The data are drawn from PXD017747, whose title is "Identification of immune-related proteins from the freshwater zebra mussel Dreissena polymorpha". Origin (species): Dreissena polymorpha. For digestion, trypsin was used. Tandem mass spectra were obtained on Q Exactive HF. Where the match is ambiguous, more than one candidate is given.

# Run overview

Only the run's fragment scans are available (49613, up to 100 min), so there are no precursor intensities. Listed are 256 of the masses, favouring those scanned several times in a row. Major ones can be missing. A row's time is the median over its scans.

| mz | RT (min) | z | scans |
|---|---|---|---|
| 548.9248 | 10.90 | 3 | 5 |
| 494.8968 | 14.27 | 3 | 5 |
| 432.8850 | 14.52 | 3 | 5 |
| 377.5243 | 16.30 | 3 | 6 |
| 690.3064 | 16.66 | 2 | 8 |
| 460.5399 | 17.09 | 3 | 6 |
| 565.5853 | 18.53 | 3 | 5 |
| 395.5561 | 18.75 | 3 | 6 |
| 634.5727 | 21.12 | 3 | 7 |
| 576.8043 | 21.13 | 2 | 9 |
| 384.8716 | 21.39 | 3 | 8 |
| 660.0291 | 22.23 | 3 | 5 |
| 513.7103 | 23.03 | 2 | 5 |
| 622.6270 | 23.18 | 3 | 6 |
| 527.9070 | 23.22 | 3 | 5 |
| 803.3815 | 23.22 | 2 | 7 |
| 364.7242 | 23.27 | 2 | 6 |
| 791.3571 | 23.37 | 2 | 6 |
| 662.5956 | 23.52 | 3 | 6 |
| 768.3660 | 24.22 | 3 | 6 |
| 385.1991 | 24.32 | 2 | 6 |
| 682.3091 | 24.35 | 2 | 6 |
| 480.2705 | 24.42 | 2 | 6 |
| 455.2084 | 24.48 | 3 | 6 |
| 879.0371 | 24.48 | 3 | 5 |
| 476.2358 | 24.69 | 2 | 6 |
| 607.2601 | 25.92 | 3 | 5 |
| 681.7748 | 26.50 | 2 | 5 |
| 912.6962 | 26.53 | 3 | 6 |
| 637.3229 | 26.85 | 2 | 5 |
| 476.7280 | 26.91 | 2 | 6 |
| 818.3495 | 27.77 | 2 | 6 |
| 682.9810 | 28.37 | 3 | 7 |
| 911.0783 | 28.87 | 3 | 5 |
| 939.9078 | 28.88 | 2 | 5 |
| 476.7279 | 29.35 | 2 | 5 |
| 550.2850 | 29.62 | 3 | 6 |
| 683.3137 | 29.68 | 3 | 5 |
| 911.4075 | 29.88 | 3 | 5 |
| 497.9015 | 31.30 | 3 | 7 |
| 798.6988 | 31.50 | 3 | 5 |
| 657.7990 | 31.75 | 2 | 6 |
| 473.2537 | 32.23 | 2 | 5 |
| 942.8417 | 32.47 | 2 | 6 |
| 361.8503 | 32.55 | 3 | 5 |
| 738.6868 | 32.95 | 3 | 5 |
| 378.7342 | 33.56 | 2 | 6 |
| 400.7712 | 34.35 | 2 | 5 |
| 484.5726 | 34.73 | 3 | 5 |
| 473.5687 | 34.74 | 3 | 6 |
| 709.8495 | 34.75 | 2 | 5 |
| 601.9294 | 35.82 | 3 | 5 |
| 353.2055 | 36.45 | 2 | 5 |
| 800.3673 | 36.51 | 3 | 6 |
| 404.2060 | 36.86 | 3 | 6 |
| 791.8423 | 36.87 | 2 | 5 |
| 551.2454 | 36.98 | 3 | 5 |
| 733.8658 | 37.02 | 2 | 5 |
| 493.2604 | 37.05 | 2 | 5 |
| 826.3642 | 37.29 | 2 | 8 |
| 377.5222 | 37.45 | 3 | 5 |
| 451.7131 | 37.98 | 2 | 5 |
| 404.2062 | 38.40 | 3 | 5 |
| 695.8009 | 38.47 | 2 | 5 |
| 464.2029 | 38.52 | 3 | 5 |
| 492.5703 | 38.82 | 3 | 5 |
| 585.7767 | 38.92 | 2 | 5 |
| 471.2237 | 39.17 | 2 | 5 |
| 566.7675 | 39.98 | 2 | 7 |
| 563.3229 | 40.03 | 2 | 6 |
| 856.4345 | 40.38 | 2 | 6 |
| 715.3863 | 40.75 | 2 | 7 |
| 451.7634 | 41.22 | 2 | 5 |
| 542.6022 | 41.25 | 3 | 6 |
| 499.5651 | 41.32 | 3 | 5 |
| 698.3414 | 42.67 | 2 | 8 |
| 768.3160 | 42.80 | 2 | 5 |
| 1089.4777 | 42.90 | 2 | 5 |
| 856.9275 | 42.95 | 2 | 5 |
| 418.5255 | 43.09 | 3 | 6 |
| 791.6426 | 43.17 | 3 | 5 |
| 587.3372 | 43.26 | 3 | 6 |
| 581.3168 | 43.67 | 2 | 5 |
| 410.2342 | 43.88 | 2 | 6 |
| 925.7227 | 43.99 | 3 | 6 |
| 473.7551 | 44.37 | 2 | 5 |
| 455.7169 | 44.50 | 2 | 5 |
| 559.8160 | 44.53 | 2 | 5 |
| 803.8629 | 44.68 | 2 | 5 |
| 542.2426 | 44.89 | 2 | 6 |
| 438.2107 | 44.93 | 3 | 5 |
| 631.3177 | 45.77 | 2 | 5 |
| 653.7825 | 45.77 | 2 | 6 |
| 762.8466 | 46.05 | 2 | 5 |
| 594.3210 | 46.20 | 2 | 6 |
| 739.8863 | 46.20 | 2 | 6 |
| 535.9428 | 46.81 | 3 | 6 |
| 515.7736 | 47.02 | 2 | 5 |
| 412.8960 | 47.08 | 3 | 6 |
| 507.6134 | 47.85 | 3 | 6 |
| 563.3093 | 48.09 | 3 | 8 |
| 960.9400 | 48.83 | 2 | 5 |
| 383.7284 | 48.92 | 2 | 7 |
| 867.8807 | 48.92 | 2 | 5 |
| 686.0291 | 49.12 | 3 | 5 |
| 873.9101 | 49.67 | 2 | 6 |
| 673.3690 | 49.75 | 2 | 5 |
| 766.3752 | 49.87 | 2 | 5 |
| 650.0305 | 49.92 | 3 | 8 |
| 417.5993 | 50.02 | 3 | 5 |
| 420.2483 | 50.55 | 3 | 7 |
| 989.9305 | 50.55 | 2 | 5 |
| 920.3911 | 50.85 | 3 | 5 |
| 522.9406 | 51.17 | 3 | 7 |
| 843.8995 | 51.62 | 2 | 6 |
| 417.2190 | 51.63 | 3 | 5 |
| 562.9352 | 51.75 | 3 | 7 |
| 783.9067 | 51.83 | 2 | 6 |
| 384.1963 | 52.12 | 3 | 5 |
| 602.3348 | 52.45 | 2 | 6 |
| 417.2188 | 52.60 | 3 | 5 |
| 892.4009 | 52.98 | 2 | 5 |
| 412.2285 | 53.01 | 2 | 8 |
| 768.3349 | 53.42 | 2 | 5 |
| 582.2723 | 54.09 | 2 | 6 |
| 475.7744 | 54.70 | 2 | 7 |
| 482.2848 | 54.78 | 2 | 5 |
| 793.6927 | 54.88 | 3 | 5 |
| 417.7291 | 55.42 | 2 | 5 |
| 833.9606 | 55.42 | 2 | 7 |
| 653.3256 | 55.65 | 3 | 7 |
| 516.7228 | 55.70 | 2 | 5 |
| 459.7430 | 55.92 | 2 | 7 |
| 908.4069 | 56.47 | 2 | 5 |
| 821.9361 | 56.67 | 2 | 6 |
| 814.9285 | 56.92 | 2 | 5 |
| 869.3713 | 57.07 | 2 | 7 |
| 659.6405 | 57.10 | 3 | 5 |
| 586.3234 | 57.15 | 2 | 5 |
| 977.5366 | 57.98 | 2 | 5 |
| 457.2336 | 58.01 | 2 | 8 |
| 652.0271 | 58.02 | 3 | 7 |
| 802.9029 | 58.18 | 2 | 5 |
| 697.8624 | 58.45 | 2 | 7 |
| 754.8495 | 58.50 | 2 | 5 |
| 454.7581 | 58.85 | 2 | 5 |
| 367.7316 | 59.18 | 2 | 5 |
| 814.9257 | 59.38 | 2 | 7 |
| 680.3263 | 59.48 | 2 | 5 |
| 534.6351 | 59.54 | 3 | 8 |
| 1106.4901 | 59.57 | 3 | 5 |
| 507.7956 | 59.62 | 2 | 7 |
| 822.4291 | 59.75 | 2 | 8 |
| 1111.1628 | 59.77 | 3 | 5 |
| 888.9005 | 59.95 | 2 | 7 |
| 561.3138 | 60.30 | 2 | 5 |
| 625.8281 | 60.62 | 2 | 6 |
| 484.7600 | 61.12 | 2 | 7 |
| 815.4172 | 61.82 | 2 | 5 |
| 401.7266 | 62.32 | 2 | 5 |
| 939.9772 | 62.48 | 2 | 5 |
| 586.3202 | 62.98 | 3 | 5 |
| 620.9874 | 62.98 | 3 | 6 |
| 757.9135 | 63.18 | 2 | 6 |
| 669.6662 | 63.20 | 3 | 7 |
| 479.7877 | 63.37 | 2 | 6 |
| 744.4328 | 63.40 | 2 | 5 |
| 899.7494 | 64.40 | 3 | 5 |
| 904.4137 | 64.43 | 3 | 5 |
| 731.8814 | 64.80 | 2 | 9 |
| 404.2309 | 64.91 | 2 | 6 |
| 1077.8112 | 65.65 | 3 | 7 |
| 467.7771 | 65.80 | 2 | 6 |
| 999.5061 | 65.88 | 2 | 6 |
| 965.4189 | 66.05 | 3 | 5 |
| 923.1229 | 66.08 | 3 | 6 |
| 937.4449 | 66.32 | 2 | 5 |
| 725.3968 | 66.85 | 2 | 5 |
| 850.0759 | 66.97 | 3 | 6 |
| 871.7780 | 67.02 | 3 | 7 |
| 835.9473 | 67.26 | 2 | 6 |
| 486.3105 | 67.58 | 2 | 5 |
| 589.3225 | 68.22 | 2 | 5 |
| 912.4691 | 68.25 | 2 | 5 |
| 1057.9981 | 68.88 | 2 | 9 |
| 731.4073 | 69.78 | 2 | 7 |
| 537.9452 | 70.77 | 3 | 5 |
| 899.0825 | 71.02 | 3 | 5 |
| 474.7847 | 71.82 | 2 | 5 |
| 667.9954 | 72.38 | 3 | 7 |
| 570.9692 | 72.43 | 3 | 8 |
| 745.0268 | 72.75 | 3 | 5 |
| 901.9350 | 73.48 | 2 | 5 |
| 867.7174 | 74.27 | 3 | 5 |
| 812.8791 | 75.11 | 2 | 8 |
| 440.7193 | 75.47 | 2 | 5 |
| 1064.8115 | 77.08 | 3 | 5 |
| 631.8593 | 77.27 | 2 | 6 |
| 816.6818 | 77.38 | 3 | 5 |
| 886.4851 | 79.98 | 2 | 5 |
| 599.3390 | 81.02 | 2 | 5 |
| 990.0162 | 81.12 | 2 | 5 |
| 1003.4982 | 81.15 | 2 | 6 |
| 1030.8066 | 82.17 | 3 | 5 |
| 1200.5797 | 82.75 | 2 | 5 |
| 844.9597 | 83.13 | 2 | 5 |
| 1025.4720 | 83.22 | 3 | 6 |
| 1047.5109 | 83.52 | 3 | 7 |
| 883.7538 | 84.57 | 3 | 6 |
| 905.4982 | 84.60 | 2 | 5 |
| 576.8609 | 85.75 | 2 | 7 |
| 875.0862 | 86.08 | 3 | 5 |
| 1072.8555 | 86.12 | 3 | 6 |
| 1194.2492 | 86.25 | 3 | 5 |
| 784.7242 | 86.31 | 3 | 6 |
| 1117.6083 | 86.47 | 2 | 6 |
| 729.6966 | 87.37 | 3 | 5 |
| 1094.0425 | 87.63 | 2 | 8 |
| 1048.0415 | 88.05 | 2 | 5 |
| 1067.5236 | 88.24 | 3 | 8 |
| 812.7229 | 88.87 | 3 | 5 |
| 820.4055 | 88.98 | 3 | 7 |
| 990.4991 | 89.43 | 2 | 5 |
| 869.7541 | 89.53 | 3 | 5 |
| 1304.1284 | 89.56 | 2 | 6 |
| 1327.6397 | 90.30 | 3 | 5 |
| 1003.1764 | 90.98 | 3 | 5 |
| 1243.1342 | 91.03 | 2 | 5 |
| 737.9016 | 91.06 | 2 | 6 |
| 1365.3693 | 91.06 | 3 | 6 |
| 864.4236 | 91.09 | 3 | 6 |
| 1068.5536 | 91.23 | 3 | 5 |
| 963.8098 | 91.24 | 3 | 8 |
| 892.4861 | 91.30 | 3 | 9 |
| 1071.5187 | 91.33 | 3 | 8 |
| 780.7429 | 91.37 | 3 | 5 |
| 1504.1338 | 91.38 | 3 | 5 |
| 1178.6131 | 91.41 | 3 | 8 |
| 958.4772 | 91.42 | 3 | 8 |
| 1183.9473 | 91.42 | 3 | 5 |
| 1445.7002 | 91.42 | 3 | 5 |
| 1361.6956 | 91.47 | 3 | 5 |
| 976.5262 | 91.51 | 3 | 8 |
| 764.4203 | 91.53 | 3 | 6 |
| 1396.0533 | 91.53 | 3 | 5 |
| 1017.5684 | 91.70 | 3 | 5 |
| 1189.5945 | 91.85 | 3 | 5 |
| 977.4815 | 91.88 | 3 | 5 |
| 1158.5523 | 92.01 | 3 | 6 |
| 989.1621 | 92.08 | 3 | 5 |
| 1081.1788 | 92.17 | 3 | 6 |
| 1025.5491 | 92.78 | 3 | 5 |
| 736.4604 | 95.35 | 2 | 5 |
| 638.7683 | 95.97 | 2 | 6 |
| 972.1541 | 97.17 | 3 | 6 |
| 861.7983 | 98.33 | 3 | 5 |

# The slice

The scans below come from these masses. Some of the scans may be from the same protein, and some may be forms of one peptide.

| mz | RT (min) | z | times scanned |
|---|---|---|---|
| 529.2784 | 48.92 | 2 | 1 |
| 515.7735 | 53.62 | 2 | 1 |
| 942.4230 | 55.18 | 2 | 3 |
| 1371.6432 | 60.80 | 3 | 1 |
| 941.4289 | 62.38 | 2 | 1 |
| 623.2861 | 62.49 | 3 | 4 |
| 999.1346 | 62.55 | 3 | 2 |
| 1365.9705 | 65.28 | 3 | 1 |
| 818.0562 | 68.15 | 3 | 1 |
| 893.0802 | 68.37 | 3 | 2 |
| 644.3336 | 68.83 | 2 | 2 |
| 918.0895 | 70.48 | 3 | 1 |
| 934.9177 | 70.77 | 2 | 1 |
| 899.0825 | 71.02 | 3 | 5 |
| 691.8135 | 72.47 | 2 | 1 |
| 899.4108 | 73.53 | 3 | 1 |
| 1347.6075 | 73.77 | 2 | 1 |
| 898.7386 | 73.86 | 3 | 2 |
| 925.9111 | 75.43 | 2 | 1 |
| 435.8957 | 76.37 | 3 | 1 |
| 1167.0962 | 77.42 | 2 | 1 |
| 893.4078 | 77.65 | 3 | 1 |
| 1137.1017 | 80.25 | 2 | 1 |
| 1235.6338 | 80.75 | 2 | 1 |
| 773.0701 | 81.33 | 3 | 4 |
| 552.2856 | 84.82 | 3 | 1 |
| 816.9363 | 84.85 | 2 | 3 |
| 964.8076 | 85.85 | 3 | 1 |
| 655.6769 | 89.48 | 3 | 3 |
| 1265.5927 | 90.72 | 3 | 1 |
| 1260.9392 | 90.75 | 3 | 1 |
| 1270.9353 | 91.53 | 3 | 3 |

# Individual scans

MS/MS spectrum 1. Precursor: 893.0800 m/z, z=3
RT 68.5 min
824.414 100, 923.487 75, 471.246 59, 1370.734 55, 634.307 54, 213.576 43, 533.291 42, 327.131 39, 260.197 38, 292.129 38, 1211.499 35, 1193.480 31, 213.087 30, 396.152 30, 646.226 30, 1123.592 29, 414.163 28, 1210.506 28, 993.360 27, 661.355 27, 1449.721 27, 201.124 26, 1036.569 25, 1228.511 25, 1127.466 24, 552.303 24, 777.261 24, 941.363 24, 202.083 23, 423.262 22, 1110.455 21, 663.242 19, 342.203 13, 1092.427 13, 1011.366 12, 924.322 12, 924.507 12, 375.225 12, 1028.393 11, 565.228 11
Interpretation: QD[-18.0106]GGGEHMFSVTPDNSLVYQSADLK (0.55); else QDGGGE[-18.0106]HMFSVTPDNSLVYQSADLK (0.25)
The doubt is over which residue is modified.
Peaks accounted for under the best match:
201.12,int VT
202.08,int NS
213.09,int PD
260.20,y2
292.13,int YQ
327.13,int PDN
375.23,y3
414.16,int PDNS
533.29,y5
646.23,b7-NH3
661.36,y6
663.24,b7
777.26,b8-NH3
824.41,y7
923.49,y8
924.32,b9-NH3
941.36,b9
1011.37,b10-NH3
1028.39,b10
1036.57,y9
1123.59,y10
1127.47,b11
1210.51,b12-H2O
1211.50,b12-NH3
1228.51,b12
1449.72,y13

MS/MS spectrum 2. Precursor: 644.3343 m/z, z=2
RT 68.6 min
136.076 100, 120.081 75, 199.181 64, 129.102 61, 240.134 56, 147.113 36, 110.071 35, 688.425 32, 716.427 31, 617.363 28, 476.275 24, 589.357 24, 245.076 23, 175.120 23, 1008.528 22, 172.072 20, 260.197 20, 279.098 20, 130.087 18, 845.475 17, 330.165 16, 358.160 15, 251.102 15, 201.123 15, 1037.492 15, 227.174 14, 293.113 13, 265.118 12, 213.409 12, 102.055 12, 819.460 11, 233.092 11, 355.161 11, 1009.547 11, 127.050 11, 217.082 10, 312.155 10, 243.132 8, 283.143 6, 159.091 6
Interpretation: D[-18.0106]GISNMVISEIK (0.65); else DGIS[-18.0106]NMVISEIK (0.20)
The doubt is over which residue is modified.
Peaks accounted for under the best match:
102.06,imm. E
127.05,a2
129.10,y1-H2O
130.09,y1-NH3
147.11,y1
240.13,a3
260.20,y2
312.16,int ISE-H2O
330.17,int ISE
355.16,b4
476.28,y4
589.36,y5
688.43,y6
819.46,y7

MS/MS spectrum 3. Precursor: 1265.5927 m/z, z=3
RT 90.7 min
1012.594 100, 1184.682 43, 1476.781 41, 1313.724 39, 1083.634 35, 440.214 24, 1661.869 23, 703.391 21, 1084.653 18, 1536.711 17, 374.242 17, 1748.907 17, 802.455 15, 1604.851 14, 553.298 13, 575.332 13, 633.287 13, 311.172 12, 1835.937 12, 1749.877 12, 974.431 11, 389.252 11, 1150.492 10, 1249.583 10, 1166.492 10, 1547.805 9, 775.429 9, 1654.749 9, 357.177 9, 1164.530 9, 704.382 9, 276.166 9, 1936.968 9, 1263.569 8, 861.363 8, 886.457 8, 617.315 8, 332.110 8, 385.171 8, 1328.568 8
Interpretation: APSAEVEMTAYVMM[+15.9949]SMLTSSGGAYETAPIVQWLTR (0.30); else APSAEVEMTAYVMMSM[+15.9949]LTSSGGAYETAPIVQWLTR (0.30); else APSAEVEMTAYVM[+15.9949]MSMLTSSGGAYETAPIVQWLTR (0.25); else APSAEVEM[+15.9949]TAYVMMSMLTSSGGAYETAPIVQWLTR (0.15)
The doubt is over which residue is modified.
Peaks accounted for under the best match:
276.17,y2
385.17,int PSAE
389.25,y3
575.33,y4
703.39,y5
802.46,y6
1012.59,y8
1083.63,y9
1184.68,y10
1249.58,b12
1313.72,y11
1476.78,y12
1547.81,y13
1604.85,y14
1661.87,y15
1748.91,y16
1835.94,y17
1936.97,y18

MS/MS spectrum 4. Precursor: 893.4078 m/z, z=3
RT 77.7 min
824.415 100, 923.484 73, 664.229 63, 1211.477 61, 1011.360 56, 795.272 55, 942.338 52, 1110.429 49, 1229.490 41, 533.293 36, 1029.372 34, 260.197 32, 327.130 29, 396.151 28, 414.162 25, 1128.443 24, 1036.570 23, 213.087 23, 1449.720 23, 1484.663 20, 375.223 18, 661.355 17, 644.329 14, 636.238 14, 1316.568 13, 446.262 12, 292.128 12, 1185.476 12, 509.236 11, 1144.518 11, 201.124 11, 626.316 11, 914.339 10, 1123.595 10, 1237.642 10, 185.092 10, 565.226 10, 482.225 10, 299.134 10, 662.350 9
Interpretation: [-17.0265]-QDGGGEHMFSVTPDNSLVYQSADLK (0.99)
Peaks accounted for:
185.09,int PD-CO
201.12,int VT
213.09,int PD
260.20,y2
292.13,int YQ
327.13,int PDN
375.22,y3
414.16,int PDNS
446.26,y4
533.29,y5
626.32,int PDNSLV
636.24,a7
644.33,y6-NH3
661.36,y6
664.23,b7
795.27,b8
824.42,y7
923.48,y8
942.34,b9
1011.36,b10-H2O
1029.37,b10
1036.57,y9
1110.43,b11-H2O
1123.60,y10
1128.44,b11
1211.48,b12-H2O
1229.49,b12
1237.64,y11
1449.72,y13

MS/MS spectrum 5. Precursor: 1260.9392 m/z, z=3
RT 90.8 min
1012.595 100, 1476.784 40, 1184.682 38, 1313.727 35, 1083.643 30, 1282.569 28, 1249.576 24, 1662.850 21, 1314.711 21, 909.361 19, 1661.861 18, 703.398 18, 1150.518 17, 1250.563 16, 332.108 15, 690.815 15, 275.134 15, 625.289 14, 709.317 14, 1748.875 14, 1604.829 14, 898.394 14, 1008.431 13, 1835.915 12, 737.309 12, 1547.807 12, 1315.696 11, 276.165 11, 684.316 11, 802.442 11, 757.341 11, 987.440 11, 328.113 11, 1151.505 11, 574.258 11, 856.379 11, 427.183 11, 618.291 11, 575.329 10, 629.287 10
Interpretation: APSAEVEMTAYVMMSMLTSSGGAYETAPIVQWLTR picked at isotope +2 (0.99)
Peaks accounted for:
276.17,y2
575.33,y4
684.32,b7
703.40,y5
802.44,y6
898.39,b9-H2O
987.44,b10
1012.60,y8
1083.64,y9
1150.52,b11
1184.68,y10
1249.58,b12
1313.73,y11
1476.78,y12
1547.81,y13
1604.83,y14
1661.86,y15
1662.85,y15 13C
1748.88,y16
1835.92,y17

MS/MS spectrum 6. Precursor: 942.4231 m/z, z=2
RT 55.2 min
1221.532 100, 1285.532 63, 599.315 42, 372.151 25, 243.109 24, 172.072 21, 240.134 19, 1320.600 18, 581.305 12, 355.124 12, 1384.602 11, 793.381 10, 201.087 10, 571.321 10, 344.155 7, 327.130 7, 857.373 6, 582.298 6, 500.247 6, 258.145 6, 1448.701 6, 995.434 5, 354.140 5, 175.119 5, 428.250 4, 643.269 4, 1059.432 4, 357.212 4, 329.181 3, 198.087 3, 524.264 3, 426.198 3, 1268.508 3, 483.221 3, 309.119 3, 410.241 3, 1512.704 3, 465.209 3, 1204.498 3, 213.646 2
Interpretation: GNAEKVPESDM[+15.9949]WWYR (0.99)
Peaks accounted for:
172.07,b2
175.12,y1
201.09,int AE
240.13,int EK-H2O
243.11,b3
258.15,int EK
329.18,int AEK
344.16,a4
354.14,b4-H2O
355.12,b4-NH3
357.21,int EKV
372.15,b4
428.25,int AEKV
483.22,b5-NH3
500.25,b5
524.26,y3
571.32,a6
581.31,b6-H2O
599.32,b6
643.27,y9^2
793.38,y5-CH4SO
857.37,y5
995.43,y7-CH4SO
1059.43,y7
1221.53,y9-CH4SO
1268.51,y9-NH3
1285.53,y9
1320.60,y10-CH4SO
1384.60,y10
1448.70,y11-CH4SO
1512.70,y11

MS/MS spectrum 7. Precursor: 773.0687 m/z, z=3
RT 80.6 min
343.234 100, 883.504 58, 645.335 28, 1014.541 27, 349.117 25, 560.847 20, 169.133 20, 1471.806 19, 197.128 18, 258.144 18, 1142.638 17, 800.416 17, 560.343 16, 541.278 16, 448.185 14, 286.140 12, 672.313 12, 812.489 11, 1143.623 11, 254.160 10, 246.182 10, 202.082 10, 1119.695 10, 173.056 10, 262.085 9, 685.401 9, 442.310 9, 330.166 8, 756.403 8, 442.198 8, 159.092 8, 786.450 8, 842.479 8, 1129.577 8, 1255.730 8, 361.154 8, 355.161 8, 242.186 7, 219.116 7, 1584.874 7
Interpretation: DGISNM[+15.9949]VISEIKMPTGWVPVK (0.99)
Peaks accounted for:
159.09,imm. W
169.13,int VP-CO
173.06,b2
197.13,int VP
202.08,int SN
242.19,int IK
246.18,y2
258.14,a3
262.09,int NM[+15.9949]
286.14,b3
330.17,int ISE
343.23,y3
349.12,int SNM[+15.9949]
355.16,b4-H2O
361.15,int NM[+15.9949]V
448.19,int SNM[+15.9949]V
541.28,int PTGWV
685.40,y6
786.45,y7
842.48,y15^2
883.50,y8
1014.54,y9
1142.64,y10
1255.73,y11
1471.81,y13
1584.87,y14

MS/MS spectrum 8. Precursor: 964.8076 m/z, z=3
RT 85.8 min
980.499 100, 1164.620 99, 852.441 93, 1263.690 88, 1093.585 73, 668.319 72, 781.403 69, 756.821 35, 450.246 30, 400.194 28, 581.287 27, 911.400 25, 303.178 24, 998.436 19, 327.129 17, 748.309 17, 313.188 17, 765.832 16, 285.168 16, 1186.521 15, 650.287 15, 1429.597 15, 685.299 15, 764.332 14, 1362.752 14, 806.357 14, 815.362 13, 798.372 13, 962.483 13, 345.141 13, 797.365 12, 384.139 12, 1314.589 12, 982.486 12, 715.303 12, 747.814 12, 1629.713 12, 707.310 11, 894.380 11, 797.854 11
Interpretation: Q[+0.9840]RNSYGGFSSTQDTVVALQALSMFGAR (0.65); else QRN[+0.9840]SYGGFSSTQDTVVALQALSMFGAR (0.30)
The doubt is over which residue is modified.
Peaks accounted for under the best match:
285.17,y3-H2O
303.18,y3
313.19,int ALQ
327.13,int TQD-H2O
345.14,int TQD
400.19,b3
450.25,y4
581.29,y5
650.29,b5
668.32,y6
707.31,b6
715.30,b13^2
756.82,b14-H2O^2
764.33,b7
765.83,b14^2
781.40,y7
806.36,b15-H2O^2
815.36,b15^2
852.44,y8
894.38,b8-NH3
911.40,b8
962.48,y9-H2O
980.50,y9
998.44,b9
1093.59,y10
1164.62,y11
1186.52,b11
1263.69,y12
1362.75,y13
1429.60,b13
1629.71,b15

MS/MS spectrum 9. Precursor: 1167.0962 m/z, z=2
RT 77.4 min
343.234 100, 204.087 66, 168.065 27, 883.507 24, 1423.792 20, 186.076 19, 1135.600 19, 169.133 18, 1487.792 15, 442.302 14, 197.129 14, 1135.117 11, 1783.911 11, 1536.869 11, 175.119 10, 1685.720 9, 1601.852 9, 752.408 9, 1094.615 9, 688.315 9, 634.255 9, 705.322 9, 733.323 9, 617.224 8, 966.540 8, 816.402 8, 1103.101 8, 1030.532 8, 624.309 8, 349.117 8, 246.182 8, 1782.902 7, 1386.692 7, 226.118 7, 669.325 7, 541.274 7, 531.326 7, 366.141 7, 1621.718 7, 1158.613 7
Relative to scan 7, this peptide measures about 15.99 Da heavier. The peaks in common include scan 7's y2, y3 and y8. Shifted by that mass: scan 7's y9 to 1030.53, y10 to 1158.61, y13 to 1487.79.
Interpretation: DGISNM[+15.9949]VISEIKM[+15.9949]PTGWVPVK (0.90)
Peaks accounted for:
246.18,y2
343.23,y3
349.12,int SNM[+15.9949]
442.30,y4
541.27,int PTGWV
617.22,b6-NH3
634.26,b6
669.33,b7-CH4SO
705.32,a7
733.32,b7
816.40,b15-NH3^2
883.51,y8
966.54,y9-CH4SO
1030.53,y9
1158.61,y10
1386.69,b13-CH4SO
1423.79,y13-CH4SO
1487.79,y13
1536.87,y14-CH4SO

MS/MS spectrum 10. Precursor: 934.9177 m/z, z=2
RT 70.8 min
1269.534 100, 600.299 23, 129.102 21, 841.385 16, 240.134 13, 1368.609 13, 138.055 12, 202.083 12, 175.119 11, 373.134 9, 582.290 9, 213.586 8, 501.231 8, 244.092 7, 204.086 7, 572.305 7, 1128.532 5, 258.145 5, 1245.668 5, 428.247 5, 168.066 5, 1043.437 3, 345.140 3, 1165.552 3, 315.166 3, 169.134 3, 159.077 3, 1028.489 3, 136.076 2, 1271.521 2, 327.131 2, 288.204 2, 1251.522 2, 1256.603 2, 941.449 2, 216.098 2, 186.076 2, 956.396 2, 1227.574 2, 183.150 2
Interpretation: GN[+0.9840]AEKVPESDMWWYR (0.95)
Peaks accounted for:
136.08,imm. Y
175.12,y1
216.10,a3
240.13,int EK-H2O
244.09,b3
258.15,int EK
345.14,a4
373.13,b4
428.25,int AEKV
501.23,b5
572.31,a6
582.29,b6-H2O
600.30,b6
841.39,y5
956.40,y6
1043.44,y7
1251.52,y9-H2O
1269.53,y9
1368.61,y10

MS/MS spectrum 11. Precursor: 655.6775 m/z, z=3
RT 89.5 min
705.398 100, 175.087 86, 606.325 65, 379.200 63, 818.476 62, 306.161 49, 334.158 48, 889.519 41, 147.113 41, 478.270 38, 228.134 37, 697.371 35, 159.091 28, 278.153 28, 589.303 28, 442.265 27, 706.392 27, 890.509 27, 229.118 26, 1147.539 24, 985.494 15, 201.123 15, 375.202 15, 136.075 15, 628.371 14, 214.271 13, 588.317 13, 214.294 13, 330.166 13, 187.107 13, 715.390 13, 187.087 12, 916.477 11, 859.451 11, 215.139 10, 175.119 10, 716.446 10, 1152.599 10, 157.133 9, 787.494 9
Interpretation: KVDVSVSGSGC[+57.0215]ALVQVTMK (0.99)
Peaks accounted for:
147.11,y1
187.11,int VS
201.12,int VT
228.13,int VQ
278.15,y2
379.20,y3
442.27,b4
478.27,y4
588.32,y5-H2O
589.30,y5-NH3
606.33,y5
628.37,b6
705.40,y6
715.39,b7
818.48,y7
859.45,b9
889.52,y8
916.48,b10
1147.54,b12

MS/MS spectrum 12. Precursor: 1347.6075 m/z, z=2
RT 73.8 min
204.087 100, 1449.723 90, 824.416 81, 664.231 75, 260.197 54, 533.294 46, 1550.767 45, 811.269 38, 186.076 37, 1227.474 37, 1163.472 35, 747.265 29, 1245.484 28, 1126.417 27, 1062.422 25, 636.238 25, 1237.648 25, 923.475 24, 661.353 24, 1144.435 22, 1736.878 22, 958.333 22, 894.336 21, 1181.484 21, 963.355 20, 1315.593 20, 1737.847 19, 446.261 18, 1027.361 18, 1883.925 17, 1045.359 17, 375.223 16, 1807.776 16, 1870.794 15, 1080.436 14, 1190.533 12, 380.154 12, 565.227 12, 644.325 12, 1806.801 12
Against scan 4, this peptide measures about 16.00 Da heavier. Recurring here: scan 4's y3, y4, y5, y6, y7, y8, y11 and y13. Shifted by that mass: scan 4's b8 to 811.27, b9 to 958.33, b10 to 1045.36, b11 to 1144.44, b12 to 1245.48.
Interpretation: [-17.0265]-QDGGGEHM[+15.9949]FSVTPDNSLVYQSADLK (0.99)
Peaks accounted for:
260.20,y2
375.22,y3
446.26,y4
533.29,y5
636.24,a7
644.33,y6-NH3
661.35,y6
664.23,b7
747.27,b8-CH4SO
811.27,b8
824.42,y7
894.34,b9-CH4SO
923.48,y8
958.33,b9
1027.36,b10-H2O
1045.36,b10
1080.44,b11-CH4SO
1126.42,b11-H2O
1144.44,b11
1181.48,b12-CH4SO
1227.47,b12-H2O
1237.65,y11
1245.48,b12
1449.72,y13
1550.77,y14
1736.88,y16
1806.80,b18-CH4SO
1870.79,b18
1883.93,y17

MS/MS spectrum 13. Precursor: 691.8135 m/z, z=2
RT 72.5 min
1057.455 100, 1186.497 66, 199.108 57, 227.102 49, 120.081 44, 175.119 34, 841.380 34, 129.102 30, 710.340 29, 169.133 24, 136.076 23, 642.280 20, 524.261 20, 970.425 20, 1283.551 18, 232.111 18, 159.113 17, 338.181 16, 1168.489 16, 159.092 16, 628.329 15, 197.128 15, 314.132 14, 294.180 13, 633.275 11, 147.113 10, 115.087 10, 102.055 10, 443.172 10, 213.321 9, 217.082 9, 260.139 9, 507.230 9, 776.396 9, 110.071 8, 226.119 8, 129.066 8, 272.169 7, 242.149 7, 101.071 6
Interpretation: unknown

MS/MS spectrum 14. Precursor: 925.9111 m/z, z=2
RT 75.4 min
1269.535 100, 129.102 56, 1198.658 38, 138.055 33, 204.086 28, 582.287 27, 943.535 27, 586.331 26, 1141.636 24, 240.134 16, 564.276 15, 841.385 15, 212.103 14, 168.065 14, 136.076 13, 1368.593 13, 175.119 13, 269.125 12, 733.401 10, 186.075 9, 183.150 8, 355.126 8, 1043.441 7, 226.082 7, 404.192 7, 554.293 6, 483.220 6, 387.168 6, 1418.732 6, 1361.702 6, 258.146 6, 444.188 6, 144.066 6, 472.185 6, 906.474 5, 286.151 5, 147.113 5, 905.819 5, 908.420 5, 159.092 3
Compared with scan 10, this peptide measures about 18.01 Da lighter. The peaks in common include scan 10's y1, y5, y7, y9 and y10. Moved by the same mass: that scan's b3 to 226.08, b4 to 355.13, b5 to 483.22, b6 to 582.29.
Interpretation: GN[-17.0265]AEKVPESDMWWYR (0.70)
Peaks accounted for:
136.08,imm. Y
159.09,imm. W
175.12,y1
226.08,b3
355.13,b4
483.22,b5
554.29,a6
564.28,b6-H2O
582.29,b6
841.39,y5
1043.44,y7
1269.54,y9
1368.59,y10

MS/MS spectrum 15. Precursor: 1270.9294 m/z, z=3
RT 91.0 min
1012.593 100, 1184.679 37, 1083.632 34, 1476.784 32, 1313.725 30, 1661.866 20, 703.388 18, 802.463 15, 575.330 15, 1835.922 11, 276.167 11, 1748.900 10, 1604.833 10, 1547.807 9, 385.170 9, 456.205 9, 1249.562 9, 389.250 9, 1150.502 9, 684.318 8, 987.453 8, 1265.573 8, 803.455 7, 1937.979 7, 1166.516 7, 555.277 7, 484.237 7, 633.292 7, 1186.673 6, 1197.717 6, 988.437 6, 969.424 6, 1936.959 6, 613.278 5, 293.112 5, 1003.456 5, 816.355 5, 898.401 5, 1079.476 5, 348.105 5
Interpretation: APSAEVEMTAYVMM[+15.9949]SM[+15.9949]LTSSGGAYETAPIVQWLTR (0.35); else APSAEVEMTAYVM[+15.9949]M[+15.9949]SMLTSSGGAYETAPIVQWLTR (0.30); else APSAEVEMTAYVM[+15.9949]MSM[+15.9949]LTSSGGAYETAPIVQWLTR (0.25)
The doubt is over which residue is modified.
Peaks accounted for under the best match:
276.17,y2
293.11,int YE
385.17,int PSAE
389.25,y3
456.21,b5
484.24,int PSAEV
555.28,b6
575.33,y4
613.28,int PSAEVE
684.32,b7
703.39,y5
802.46,y6
898.40,b9-H2O
969.42,b10-H2O
987.45,b10
1012.59,y8
1083.63,y9
1150.50,b11
1184.68,y10
1249.56,b12
1313.73,y11
1476.78,y12
1547.81,y13
1604.83,y14
1661.87,y15
1748.90,y16
1835.92,y17
1936.96,y18

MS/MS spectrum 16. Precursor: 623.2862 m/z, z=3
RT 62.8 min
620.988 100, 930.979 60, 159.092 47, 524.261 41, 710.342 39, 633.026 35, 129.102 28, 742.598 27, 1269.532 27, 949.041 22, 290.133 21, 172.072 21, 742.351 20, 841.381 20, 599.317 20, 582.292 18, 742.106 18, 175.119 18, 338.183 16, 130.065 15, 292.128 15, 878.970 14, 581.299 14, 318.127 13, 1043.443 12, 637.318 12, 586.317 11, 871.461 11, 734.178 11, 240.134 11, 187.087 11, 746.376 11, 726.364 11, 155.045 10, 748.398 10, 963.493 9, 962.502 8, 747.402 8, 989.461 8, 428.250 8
Relative to scan 10, this peptide measures about 0.98 Da lighter. The peaks in common include scan 10's y1, y5, y7 and y9. Moved by the same mass: that scan's b6 to 599.32.
Interpretation: GNAEKVPESDMWWYR (0.99)
Peaks accounted for:
155.05,b2-NH3
159.09,imm. W
172.07,b2
175.12,y1
338.18,y2
428.25,int AEKV
524.26,y3
581.30,b6-H2O
582.29,b6-NH3
599.32,b6
710.34,y4
841.38,y5
1043.44,y7
1269.53,y9

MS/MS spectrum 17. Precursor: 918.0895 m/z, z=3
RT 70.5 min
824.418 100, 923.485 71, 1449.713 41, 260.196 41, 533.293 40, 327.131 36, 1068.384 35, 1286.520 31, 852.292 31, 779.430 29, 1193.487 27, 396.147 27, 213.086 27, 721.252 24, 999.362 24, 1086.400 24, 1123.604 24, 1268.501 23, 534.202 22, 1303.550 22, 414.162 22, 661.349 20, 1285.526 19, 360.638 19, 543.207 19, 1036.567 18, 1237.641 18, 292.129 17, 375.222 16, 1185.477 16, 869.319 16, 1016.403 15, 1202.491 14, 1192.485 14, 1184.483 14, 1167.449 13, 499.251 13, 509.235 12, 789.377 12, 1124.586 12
Relative to scan 4, the neutral mass is about 74.05 Da heavier. Shared peaks include that scan's y5, y6, y7, y8, y9, y10, y11 and y13. Moved by the same mass: scan 4's b8 to 869.32, b9 to 1016.40, b11 to 1202.49, b12 to 1303.55.
Interpretation: QDGGGEH[+57.0215]MFSVTPDNSLVYQSADLK (0.65); else QDGGGE[+57.0215]HMFSVTPDNSLVYQSADLK (0.05)
The doubt is over which residue is modified.
Peaks accounted for under the best match:
213.09,int PD
260.20,y2
292.13,int YQ
327.13,int PDN
360.64,b7-H2O^2
375.22,y3
414.16,int PDNS
533.29,y5
543.21,b10-H2O^2
661.35,y6
721.25,b7-NH3
824.42,y7
852.29,b8-NH3
869.32,b8
923.49,y8
999.36,b9-NH3
1016.40,b9
1036.57,y9
1086.40,b10-NH3
1123.60,y10
1184.48,b11-H2O
1185.48,b11-NH3
1202.49,b11
1237.64,y11
1285.53,b12-H2O
1286.52,b12-NH3
1303.55,b12
1449.71,y13

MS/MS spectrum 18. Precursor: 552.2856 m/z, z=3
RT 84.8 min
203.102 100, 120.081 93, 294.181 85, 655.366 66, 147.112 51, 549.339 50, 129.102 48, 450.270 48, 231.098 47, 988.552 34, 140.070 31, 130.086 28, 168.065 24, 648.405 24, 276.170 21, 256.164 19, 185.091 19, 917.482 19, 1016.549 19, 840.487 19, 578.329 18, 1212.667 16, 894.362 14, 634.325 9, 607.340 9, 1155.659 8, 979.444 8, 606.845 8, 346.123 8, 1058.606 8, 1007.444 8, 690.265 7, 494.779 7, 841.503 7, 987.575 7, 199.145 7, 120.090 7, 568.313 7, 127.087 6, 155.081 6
Interpretation: unidentified

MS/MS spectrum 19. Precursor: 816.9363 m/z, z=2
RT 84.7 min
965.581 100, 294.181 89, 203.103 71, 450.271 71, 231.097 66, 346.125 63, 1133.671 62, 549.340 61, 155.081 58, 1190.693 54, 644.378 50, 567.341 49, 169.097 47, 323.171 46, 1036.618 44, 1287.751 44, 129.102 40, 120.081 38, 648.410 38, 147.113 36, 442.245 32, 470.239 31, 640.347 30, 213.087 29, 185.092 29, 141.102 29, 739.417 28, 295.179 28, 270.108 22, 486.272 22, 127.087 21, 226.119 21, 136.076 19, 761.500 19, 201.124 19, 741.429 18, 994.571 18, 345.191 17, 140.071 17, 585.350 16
Interpretation: TEDPGPAFGLVVGVFK (0.99)
Peaks accounted for:
120.08,imm. F
127.09,int PG-CO
129.10,y1-H2O
141.10,int PA-CO
147.11,y1
155.08,int PG
169.10,int PA
203.10,a2
213.09,b2-H2O
226.12,int GPA
231.10,b2
270.11,int DPG
294.18,y2
323.17,int PGPA
346.13,b3
450.27,y4
470.24,int PGPAF
486.27,int PAFGL
549.34,y5
567.34,y11^2
644.38,y13^2
648.41,y6
965.58,y9
1036.62,y10
1133.67,y11
1190.69,y12
1287.75,y13

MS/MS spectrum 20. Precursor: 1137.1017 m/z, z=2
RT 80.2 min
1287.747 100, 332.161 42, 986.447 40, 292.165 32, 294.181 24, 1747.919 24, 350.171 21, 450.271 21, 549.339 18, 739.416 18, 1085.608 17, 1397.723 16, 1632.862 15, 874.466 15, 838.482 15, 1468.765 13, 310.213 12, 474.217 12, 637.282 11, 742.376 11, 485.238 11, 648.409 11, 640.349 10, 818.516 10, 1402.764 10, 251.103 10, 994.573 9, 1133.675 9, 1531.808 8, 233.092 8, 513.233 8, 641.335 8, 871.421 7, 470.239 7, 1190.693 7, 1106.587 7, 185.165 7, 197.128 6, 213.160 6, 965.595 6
Against scan 19, the neutral mass is about 640.33 Da heavier. Recurring here: that scan's y2, y4, y5, y6, y11, y12 and y13. Shifted by that mass: scan 19's b2 to 871.42 (b7 here), b3 to 986.45 (b8 here).
Interpretation: YSVYKTEDPGPAFGLVVGVFK (0.99)
Peaks accounted for:
185.17,int LV-CO
213.16,int LV
233.09,b2-H2O
251.10,b2
292.17,int YK
294.18,y2
332.16,b3-H2O
350.17,b3
450.27,y4
470.24,int PGPAF
474.22,int KTED
485.24,a4
513.23,b4
549.34,y5
641.34,b5
648.41,y6
742.38,b6
818.52,y8
871.42,b7
986.45,b8
1133.68,y11
1190.69,y12
1287.75,y13
1402.76,y14
1531.81,y15
1632.86,y16

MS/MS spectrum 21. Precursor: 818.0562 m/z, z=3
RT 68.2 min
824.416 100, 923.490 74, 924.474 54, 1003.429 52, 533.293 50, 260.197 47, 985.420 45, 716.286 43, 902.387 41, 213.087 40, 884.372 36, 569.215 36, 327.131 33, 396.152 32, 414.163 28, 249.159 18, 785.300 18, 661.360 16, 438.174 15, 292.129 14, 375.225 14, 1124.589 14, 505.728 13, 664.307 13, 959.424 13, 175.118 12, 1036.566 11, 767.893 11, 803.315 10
Relative to scan 4, the neutral mass is about 226.05 Da lighter. Shared peaks include that scan's y2, y3, y5, y6, y7, y8 and y9. Moved by the same mass: scan 4's b7 to 438.17 (b5 here), b8 to 569.22 (b6 here), b9 to 716.29 (b7 here), b10 to 803.32 (b8 here), b11 to 902.39 (b9 here).
Interpretation: GGGEHMFSVTPDNSLVYQSADLK (0.99)
Peaks accounted for:
213.09,int PD
260.20,y2
292.13,int YQ
327.13,int PDN
375.23,y3
414.16,int PDNS
438.17,b5
533.29,y5
569.22,b6
661.36,y6
716.29,b7
785.30,b8-H2O
803.32,b8
824.42,y7
884.37,b9-H2O
902.39,b9
923.49,y8
985.42,b10-H2O
1003.43,b10
1036.57,y9

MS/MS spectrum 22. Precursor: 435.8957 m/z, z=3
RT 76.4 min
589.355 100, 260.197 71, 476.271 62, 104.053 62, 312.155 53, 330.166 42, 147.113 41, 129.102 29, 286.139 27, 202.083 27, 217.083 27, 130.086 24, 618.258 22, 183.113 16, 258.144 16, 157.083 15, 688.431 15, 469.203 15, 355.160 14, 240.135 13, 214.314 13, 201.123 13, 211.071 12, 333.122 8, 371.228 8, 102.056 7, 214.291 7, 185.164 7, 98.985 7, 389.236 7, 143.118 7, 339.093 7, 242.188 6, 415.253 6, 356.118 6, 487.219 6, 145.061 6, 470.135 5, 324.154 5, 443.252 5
Interpretation: DGISNMVISEIK (0.99)
Peaks accounted for:
102.06,imm. E
104.05,imm. M
129.10,y1-H2O
130.09,y1-NH3
145.06,a2
147.11,y1
183.11,int IS-H2O
201.12,int IS
202.08,int SN
217.08,int SE
242.19,y2-H2O
258.14,a3
260.20,y2
286.14,b3
312.16,int ISE-H2O
330.17,int ISE
333.12,int SNM
355.16,b4-H2O
371.23,y3-H2O
389.24,y3
443.25,int ISEI
469.20,b5-H2O
476.27,y4
487.22,b5
589.36,y5
618.26,b6
688.43,y6

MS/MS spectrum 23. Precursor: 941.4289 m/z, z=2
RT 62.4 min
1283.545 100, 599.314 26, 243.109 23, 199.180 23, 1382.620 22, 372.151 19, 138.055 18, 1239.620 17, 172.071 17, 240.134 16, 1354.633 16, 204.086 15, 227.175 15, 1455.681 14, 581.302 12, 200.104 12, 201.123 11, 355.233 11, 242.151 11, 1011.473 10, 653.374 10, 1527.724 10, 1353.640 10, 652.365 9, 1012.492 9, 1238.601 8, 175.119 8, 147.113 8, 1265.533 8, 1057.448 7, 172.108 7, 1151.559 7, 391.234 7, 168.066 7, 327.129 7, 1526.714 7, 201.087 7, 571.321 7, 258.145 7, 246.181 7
Interpretation: no reliable match

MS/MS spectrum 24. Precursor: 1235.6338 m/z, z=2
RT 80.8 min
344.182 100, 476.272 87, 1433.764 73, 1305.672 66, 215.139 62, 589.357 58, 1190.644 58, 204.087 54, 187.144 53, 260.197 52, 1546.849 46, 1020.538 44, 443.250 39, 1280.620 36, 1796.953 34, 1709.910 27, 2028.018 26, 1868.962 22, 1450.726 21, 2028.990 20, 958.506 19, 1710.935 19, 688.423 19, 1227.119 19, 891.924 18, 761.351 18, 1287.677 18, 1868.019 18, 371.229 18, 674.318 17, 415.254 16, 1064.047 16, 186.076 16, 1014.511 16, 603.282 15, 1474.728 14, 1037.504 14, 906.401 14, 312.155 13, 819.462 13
Compared with scan 22, the neutral mass is about 1164.59 Da heavier. Recurring here: that scan's y2, y4, y5 and y6. Shifted by that mass: scan 22's b3 to 1450.73 (b13 here).
Interpretation: TLEVC[+57.0215]ASYLKDGISNMVISEIK (0.99)
Peaks accounted for:
187.14,a2
215.14,b2
260.20,y2
344.18,b3
371.23,y3-H2O
415.25,a4
443.25,b4
476.27,y4
589.36,y5
603.28,b5
674.32,b6
688.42,y6
761.35,b7
819.46,y7
891.92,b16^2
906.40,b8-H2O
1014.51,y18^2
1020.54,y9
1037.50,b9
1064.05,y19^2
1190.64,y11
1227.12,p-NH3^2
1280.62,b11
1305.67,y12
1433.76,y13
1450.73,b13
1546.85,y14
1709.91,y15
1796.95,y16
2028.02,y18

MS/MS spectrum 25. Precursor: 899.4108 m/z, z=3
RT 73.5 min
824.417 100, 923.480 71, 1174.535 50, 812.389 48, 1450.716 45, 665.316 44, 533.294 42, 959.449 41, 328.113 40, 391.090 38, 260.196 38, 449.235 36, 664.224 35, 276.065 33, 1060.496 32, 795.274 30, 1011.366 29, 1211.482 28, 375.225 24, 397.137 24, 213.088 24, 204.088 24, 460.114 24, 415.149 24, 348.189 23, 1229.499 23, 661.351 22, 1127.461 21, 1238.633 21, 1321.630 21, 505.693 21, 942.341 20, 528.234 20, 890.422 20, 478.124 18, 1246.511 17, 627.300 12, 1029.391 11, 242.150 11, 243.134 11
Relative to scan 4, this peptide measures about 18.01 Da heavier. Shared peaks include that scan's y2, y3, y5, y6, y7 and y8.
Interpretation: QDGGGEHMFSVTPDN[+0.9840]SLVYQSADLK (0.85)
Peaks accounted for:
213.09,int PD
260.20,y2
328.11,int PDN[+0.9840]
375.23,y3
415.15,int PDN[+0.9840]S
528.23,int PDN[+0.9840]SL
533.29,y5
627.30,int PDN[+0.9840]SLV
661.35,y6
664.22,b7-NH3
795.27,b8-NH3
824.42,y7
923.48,y8
942.34,b9-NH3
1029.39,b10-NH3
1127.46,b11-H2O
1229.50,b12-NH3
1238.63,y11
1246.51,b12
1450.72,y13

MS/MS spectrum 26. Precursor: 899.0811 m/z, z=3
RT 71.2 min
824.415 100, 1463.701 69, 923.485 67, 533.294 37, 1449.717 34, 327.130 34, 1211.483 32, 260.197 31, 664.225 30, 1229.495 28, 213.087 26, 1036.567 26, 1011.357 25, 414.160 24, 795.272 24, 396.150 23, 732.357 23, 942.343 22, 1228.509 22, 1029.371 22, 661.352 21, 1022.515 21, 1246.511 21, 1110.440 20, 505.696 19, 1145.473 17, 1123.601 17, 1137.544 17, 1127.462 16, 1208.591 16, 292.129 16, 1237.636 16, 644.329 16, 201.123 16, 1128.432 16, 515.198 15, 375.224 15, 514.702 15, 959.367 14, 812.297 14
Relative to scan 25, the neutral mass is about 0.99 Da lighter. Shared peaks include scan 25's b12, y2, y3, y5, y6, y7 and y8. Moved by the same mass: scan 25's y11 to 1237.64, y13 to 1449.72.
Interpretation: QDGGGEHMFSVTPDNSLVYQSADLK (0.99)
Peaks accounted for:
201.12,int VT
213.09,int PD
260.20,y2
292.13,int YQ
327.13,int PDN
375.22,y3
414.16,int PDNS
514.70,b10-H2O^2
533.29,y5
644.33,y6-NH3
661.35,y6
664.23,b7-NH3
795.27,b8-NH3
812.30,b8
824.42,y7
923.49,y8
942.34,b9-NH3
959.37,b9
1029.37,b10-NH3
1036.57,y9
1123.60,y10
1127.46,b11-H2O
1128.43,b11-NH3
1145.47,b11
1228.51,b12-H2O
1229.50,b12-NH3
1237.64,y11
1246.51,b12
1449.72,y13

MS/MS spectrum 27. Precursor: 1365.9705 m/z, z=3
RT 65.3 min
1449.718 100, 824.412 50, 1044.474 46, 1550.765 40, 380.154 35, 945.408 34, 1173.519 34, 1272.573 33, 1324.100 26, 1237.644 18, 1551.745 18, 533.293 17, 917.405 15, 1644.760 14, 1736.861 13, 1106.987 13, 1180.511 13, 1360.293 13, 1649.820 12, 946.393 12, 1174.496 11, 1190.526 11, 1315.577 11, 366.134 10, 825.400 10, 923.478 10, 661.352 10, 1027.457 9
Relative to scan 25, this peptide measures about 1399.68 Da heavier. Shared peaks include scan 25's y5, y6, y7 and y8.
Interpretation: TFSGDSNVHVEVKQ[+0.9840]DGGGEHMFSVTPDNSLVYQSADLK (0.75)
Peaks accounted for:
533.29,y5
661.35,y6
824.41,y7
917.41,a9
923.48,y8
945.41,b9
1027.46,b10-NH3
1044.47,b10
1106.99,b21^2
1173.52,b11
1180.51,b22^2
1237.64,y11
1272.57,b12
1315.58,b25-NH3^2
1324.10,b25^2
1360.29,p-NH3^3
1449.72,y13
1550.77,y14
1644.76,b15
1649.82,y15
1736.86,y16

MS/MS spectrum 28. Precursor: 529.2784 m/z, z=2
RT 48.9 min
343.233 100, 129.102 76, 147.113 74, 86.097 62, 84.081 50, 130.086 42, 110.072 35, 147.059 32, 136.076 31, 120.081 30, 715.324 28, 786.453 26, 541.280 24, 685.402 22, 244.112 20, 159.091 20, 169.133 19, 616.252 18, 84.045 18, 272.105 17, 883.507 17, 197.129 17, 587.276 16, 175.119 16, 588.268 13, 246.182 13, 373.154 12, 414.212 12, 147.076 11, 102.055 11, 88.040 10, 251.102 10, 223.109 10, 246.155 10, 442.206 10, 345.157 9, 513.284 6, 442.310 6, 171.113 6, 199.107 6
Relative to scan 7, this peptide measures about 1259.64 Da lighter. Shared peaks include that scan's y2, y3, y6, y7 and y8.
Interpretation: [+43.0058]-MPTGWVPVK (0.85)
Peaks accounted for:
84.08,imm. K-NH3
129.10,y1-H2O
130.09,y1-NH3
147.06,a1
147.11,y1
159.09,imm. W
169.13,int VP-CO
171.11,int PT-CO
197.13,int VP
199.11,int PT
244.11,a2
246.18,y2
272.11,b2
343.23,y3
345.16,a3
373.15,b3
442.21,int PTGW
541.28,int PTGWV
616.25,b5
685.40,y6
715.32,b6
786.45,y7
883.51,y8

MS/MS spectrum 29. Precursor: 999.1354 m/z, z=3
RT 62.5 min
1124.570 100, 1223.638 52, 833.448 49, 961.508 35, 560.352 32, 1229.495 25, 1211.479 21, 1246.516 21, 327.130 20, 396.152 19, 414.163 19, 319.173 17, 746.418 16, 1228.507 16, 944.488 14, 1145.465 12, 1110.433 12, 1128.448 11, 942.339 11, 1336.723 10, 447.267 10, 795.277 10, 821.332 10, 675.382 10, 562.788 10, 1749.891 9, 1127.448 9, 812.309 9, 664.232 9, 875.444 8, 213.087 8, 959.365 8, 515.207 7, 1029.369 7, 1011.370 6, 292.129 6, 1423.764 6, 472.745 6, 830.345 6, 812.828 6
Against scan 26, the neutral mass is about 300.16 Da heavier. Shared peaks include that scan's b8, b9, b11 and b12. Moved by the same mass: that scan's y2 to 560.35 (y5 here), y3 to 675.38 (y6 here), y5 to 833.45 (y8 here), y6 to 961.51 (y9 here), y7 to 1124.57 (y10 here).
Interpretation: QDGGGEHMFSVTPDNSLVYQSADLKGSR (0.99)
Peaks accounted for:
213.09,int PD
292.13,int YQ
319.17,y3
327.13,int PDN
414.16,int PDNS
447.27,y4
472.75,y9-NH3^2
560.35,y5
562.79,y10^2
664.23,b7-NH3
675.38,y6
746.42,y7
795.28,b8-NH3
812.31,b8
821.33,b16-H2O^2
830.35,b16^2
833.45,y8
875.44,y16^2
942.34,b9-NH3
944.49,y9-NH3
959.37,b9
961.51,y9
1029.37,b10-NH3
1124.57,y10
1127.45,b11-H2O
1128.45,b11-NH3
1145.47,b11
1223.64,y11
1228.51,b12-H2O
1229.50,b12-NH3
1246.52,b12
1336.72,y12
1423.76,y13
1749.89,y16

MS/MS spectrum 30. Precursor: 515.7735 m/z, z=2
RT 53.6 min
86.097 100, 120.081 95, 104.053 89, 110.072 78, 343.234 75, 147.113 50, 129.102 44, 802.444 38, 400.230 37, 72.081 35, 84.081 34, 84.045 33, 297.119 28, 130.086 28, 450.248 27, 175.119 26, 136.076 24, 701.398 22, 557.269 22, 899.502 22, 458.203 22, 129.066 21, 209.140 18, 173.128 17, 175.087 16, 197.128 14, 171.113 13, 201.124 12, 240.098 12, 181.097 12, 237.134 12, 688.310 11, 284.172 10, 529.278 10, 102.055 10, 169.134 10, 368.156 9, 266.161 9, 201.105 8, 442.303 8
Relative to scan 28, this peptide measures about 27.01 Da lighter. Shared peaks include that scan's y1 and y3. Moved by the same mass: that scan's b6 to 688.31.
Interpretation: MPTGW[+15.9949]VPVK (0.75)
Peaks accounted for:
72.08,imm. V
84.08,imm. K-NH3
104.05,imm. M
129.10,y1-H2O
130.09,y1-NH3
147.11,y1
201.11,a2
343.23,y3
442.30,y4
450.25,y8^2
458.20,int PTGW[+15.9949]
557.27,int PTGW[+15.9949]V
688.31,b6
701.40,y6
802.44,y7
899.50,y8

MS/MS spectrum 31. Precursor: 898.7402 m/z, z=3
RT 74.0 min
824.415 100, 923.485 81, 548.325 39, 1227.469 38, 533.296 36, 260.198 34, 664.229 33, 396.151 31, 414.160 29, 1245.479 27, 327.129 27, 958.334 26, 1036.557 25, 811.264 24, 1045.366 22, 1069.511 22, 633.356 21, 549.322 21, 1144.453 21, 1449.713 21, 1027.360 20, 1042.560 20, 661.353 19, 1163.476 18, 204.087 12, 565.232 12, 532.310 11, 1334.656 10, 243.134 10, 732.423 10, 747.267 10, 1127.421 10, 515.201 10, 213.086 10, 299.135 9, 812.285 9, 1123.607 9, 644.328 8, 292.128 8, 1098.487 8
The same neutral mass as scan 12, in a different charge state and at about the same time. The peaks in common include that scan's b11, b12, y2, y5, y6, y7, y8 and y13.
Interpretation: [-17.0265]-QDGGGEHM[+15.9949]FSVTPDNSLVYQSADLK (0.99)
Peaks accounted for:
213.09,int PD
260.20,y2
292.13,int YQ
327.13,int PDN
414.16,int PDNS
533.30,y5
644.33,y6-NH3
661.35,y6
664.23,b7
747.27,b8-CH4SO
811.26,b8
824.42,y7
923.49,y8
958.33,b9
1027.36,b10-H2O
1036.56,y9
1045.37,b10
1123.61,y10
1127.42,b11-NH3
1144.45,b11
1227.47,b12-H2O
1245.48,b12
1334.66,y12-H2O
1449.71,y13

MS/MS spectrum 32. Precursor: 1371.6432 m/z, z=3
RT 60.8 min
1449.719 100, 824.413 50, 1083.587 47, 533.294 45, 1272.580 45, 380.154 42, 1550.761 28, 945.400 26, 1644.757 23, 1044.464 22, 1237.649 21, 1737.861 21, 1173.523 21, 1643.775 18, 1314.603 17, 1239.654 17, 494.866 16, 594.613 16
Interpretation: TFSGDSNVHVEVKQDGGGEHM[+15.9949]FSVTPDNSLVYQSADLK picked at isotope +2 (0.85)
Peaks accounted for:
533.29,y5
824.41,y7
945.40,b9
1044.46,b10
1173.52,b11
1237.65,y11
1272.58,b12
1449.72,y13
1550.76,y14
1643.78,b15

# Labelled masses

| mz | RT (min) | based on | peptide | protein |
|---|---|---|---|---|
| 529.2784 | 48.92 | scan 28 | [+43.0058]-MPTGWVPVK | Alpha-2-macroglobulin (A0A9D4K7I7) |
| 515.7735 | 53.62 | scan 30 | MPTGW[+15.9949]VPVK (uncertain) | Alpha-2-macroglobulin (A0A9D4K7I7), if the peptide is right |
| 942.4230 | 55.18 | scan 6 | GNAEKVPESDM[+15.9949]WWYR | Alpha-2-macroglobulin (A0A9D4K7I7) |
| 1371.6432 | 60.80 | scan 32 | TFSGDSNVHVEVKQDGGGEHM[+15.9949]FSVTPDNSLVYQSADLK picked at isotope +2 | Alpha-2-macroglobulin (A0A9D4K7I7) |
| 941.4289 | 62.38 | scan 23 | unlabelled | - |
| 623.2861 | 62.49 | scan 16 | GNAEKVPESDMWWYR | Alpha-2-macroglobulin (A0A9D4K7I7) |
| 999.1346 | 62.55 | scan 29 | QDGGGEHMFSVTPDNSLVYQSADLKGSR | Alpha-2-macroglobulin (A0A9D4K7I7) |
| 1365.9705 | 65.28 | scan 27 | TFSGDSNVHVEVKQ[+0.9840]DGGGEHMFSVTPDNSLVYQSADLK (uncertain) | Alpha-2-macroglobulin (A0A9D4K7I7), if the peptide is right |
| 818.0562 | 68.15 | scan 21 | GGGEHMFSVTPDNSLVYQSADLK | Alpha-2-macroglobulin (A0A9D4K7I7) |
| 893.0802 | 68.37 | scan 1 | QD[-18.0106]GGGEHMFSVTPDNSLVYQSADLK (site uncertain) | Alpha-2-macroglobulin (A0A9D4K7I7) |
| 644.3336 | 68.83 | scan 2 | D[-18.0106]GISNMVISEIK (site uncertain) | Alpha-2-macroglobulin (A0A9D4K7I7) |
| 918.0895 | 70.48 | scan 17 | QDGGGEH[+57.0215]MFSVTPDNSLVYQSADLK (uncertain) | Alpha-2-macroglobulin (A0A9D4K7I7), if the peptide is right |
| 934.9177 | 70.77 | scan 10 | GN[+0.9840]AEKVPESDMWWYR | Alpha-2-macroglobulin (A0A9D4K7I7) |
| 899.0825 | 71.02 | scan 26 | QDGGGEHMFSVTPDNSLVYQSADLK | Alpha-2-macroglobulin (A0A9D4K7I7) |
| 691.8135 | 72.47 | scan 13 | unlabelled | - |
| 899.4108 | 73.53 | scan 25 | QDGGGEHMFSVTPDN[+0.9840]SLVYQSADLK | Alpha-2-macroglobulin (A0A9D4K7I7) |
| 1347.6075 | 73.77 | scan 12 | [-17.0265]-QDGGGEHM[+15.9949]FSVTPDNSLVYQSADLK | Alpha-2-macroglobulin (A0A9D4K7I7) |
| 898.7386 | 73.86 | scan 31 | [-17.0265]-QDGGGEHM[+15.9949]FSVTPDNSLVYQSADLK | Alpha-2-macroglobulin (A0A9D4K7I7) |
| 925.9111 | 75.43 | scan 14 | GN[-17.0265]AEKVPESDMWWYR (uncertain) | Alpha-2-macroglobulin (A0A9D4K7I7), if the peptide is right |
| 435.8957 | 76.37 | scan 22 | DGISNMVISEIK | Alpha-2-macroglobulin (A0A9D4K7I7) |
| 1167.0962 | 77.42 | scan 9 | DGISNM[+15.9949]VISEIKM[+15.9949]PTGWVPVK | Alpha-2-macroglobulin (A0A9D4K7I7) |
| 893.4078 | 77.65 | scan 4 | [-17.0265]-QDGGGEHMFSVTPDNSLVYQSADLK | Alpha-2-macroglobulin (A0A9D4K7I7) |
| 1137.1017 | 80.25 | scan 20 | YSVYKTEDPGPAFGLVVGVFK | Alpha-2-macroglobulin (A0A9D4K7I7) |
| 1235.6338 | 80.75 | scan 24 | TLEVC[+57.0215]ASYLKDGISNMVISEIK | Alpha-2-macroglobulin (A0A9D4K7I7) |
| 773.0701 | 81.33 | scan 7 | DGISNM[+15.9949]VISEIKMPTGWVPVK | Alpha-2-macroglobulin (A0A9D4K7I7) |
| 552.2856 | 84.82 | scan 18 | unlabelled | - |
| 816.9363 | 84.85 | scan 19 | TEDPGPAFGLVVGVFK | Alpha-2-macroglobulin (A0A9D4K7I7) |
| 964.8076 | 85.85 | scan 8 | Q[+0.9840]RNSYGGFSSTQDTVVALQALSMFGAR (site uncertain) | Alpha-2-macroglobulin (A0A9D4K7I7) |
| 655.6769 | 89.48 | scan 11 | KVDVSVSGSGC[+57.0215]ALVQVTMK | Alpha-2-macroglobulin (A0A9D4K7I7) |
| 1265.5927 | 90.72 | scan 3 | APSAEVEMTAYVMM[+15.9949]SMLTSSGGAYETAPIVQWLTR (site uncertain) | Alpha-2-macroglobulin (A0A9D4K7I7) |
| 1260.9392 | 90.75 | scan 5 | APSAEVEMTAYVMMSMLTSSGGAYETAPIVQWLTR picked at isotope +2 | Alpha-2-macroglobulin (A0A9D4K7I7) |
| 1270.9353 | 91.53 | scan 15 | APSAEVEMTAYVMM[+15.9949]SM[+15.9949]LTSSGGAYETAPIVQWLTR (site uncertain) | Alpha-2-macroglobulin (A0A9D4K7I7) |

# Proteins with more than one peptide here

- Scans 1, 2, 3, 4, 5, 6, 7, 8, 9, 10, 11, 12, 15, 16, 19, 20, 21, 22, 24, 25, 26, 28, 29, 31 and 32: 14 peptides of Alpha-2-macroglobulin (DPMN_107739, A0A9D4K7I7). These scans cover residues 1330-1487 and 1499-1529 of its 1786 residues. Scans 14, 17, 27 and 30 may belong here too.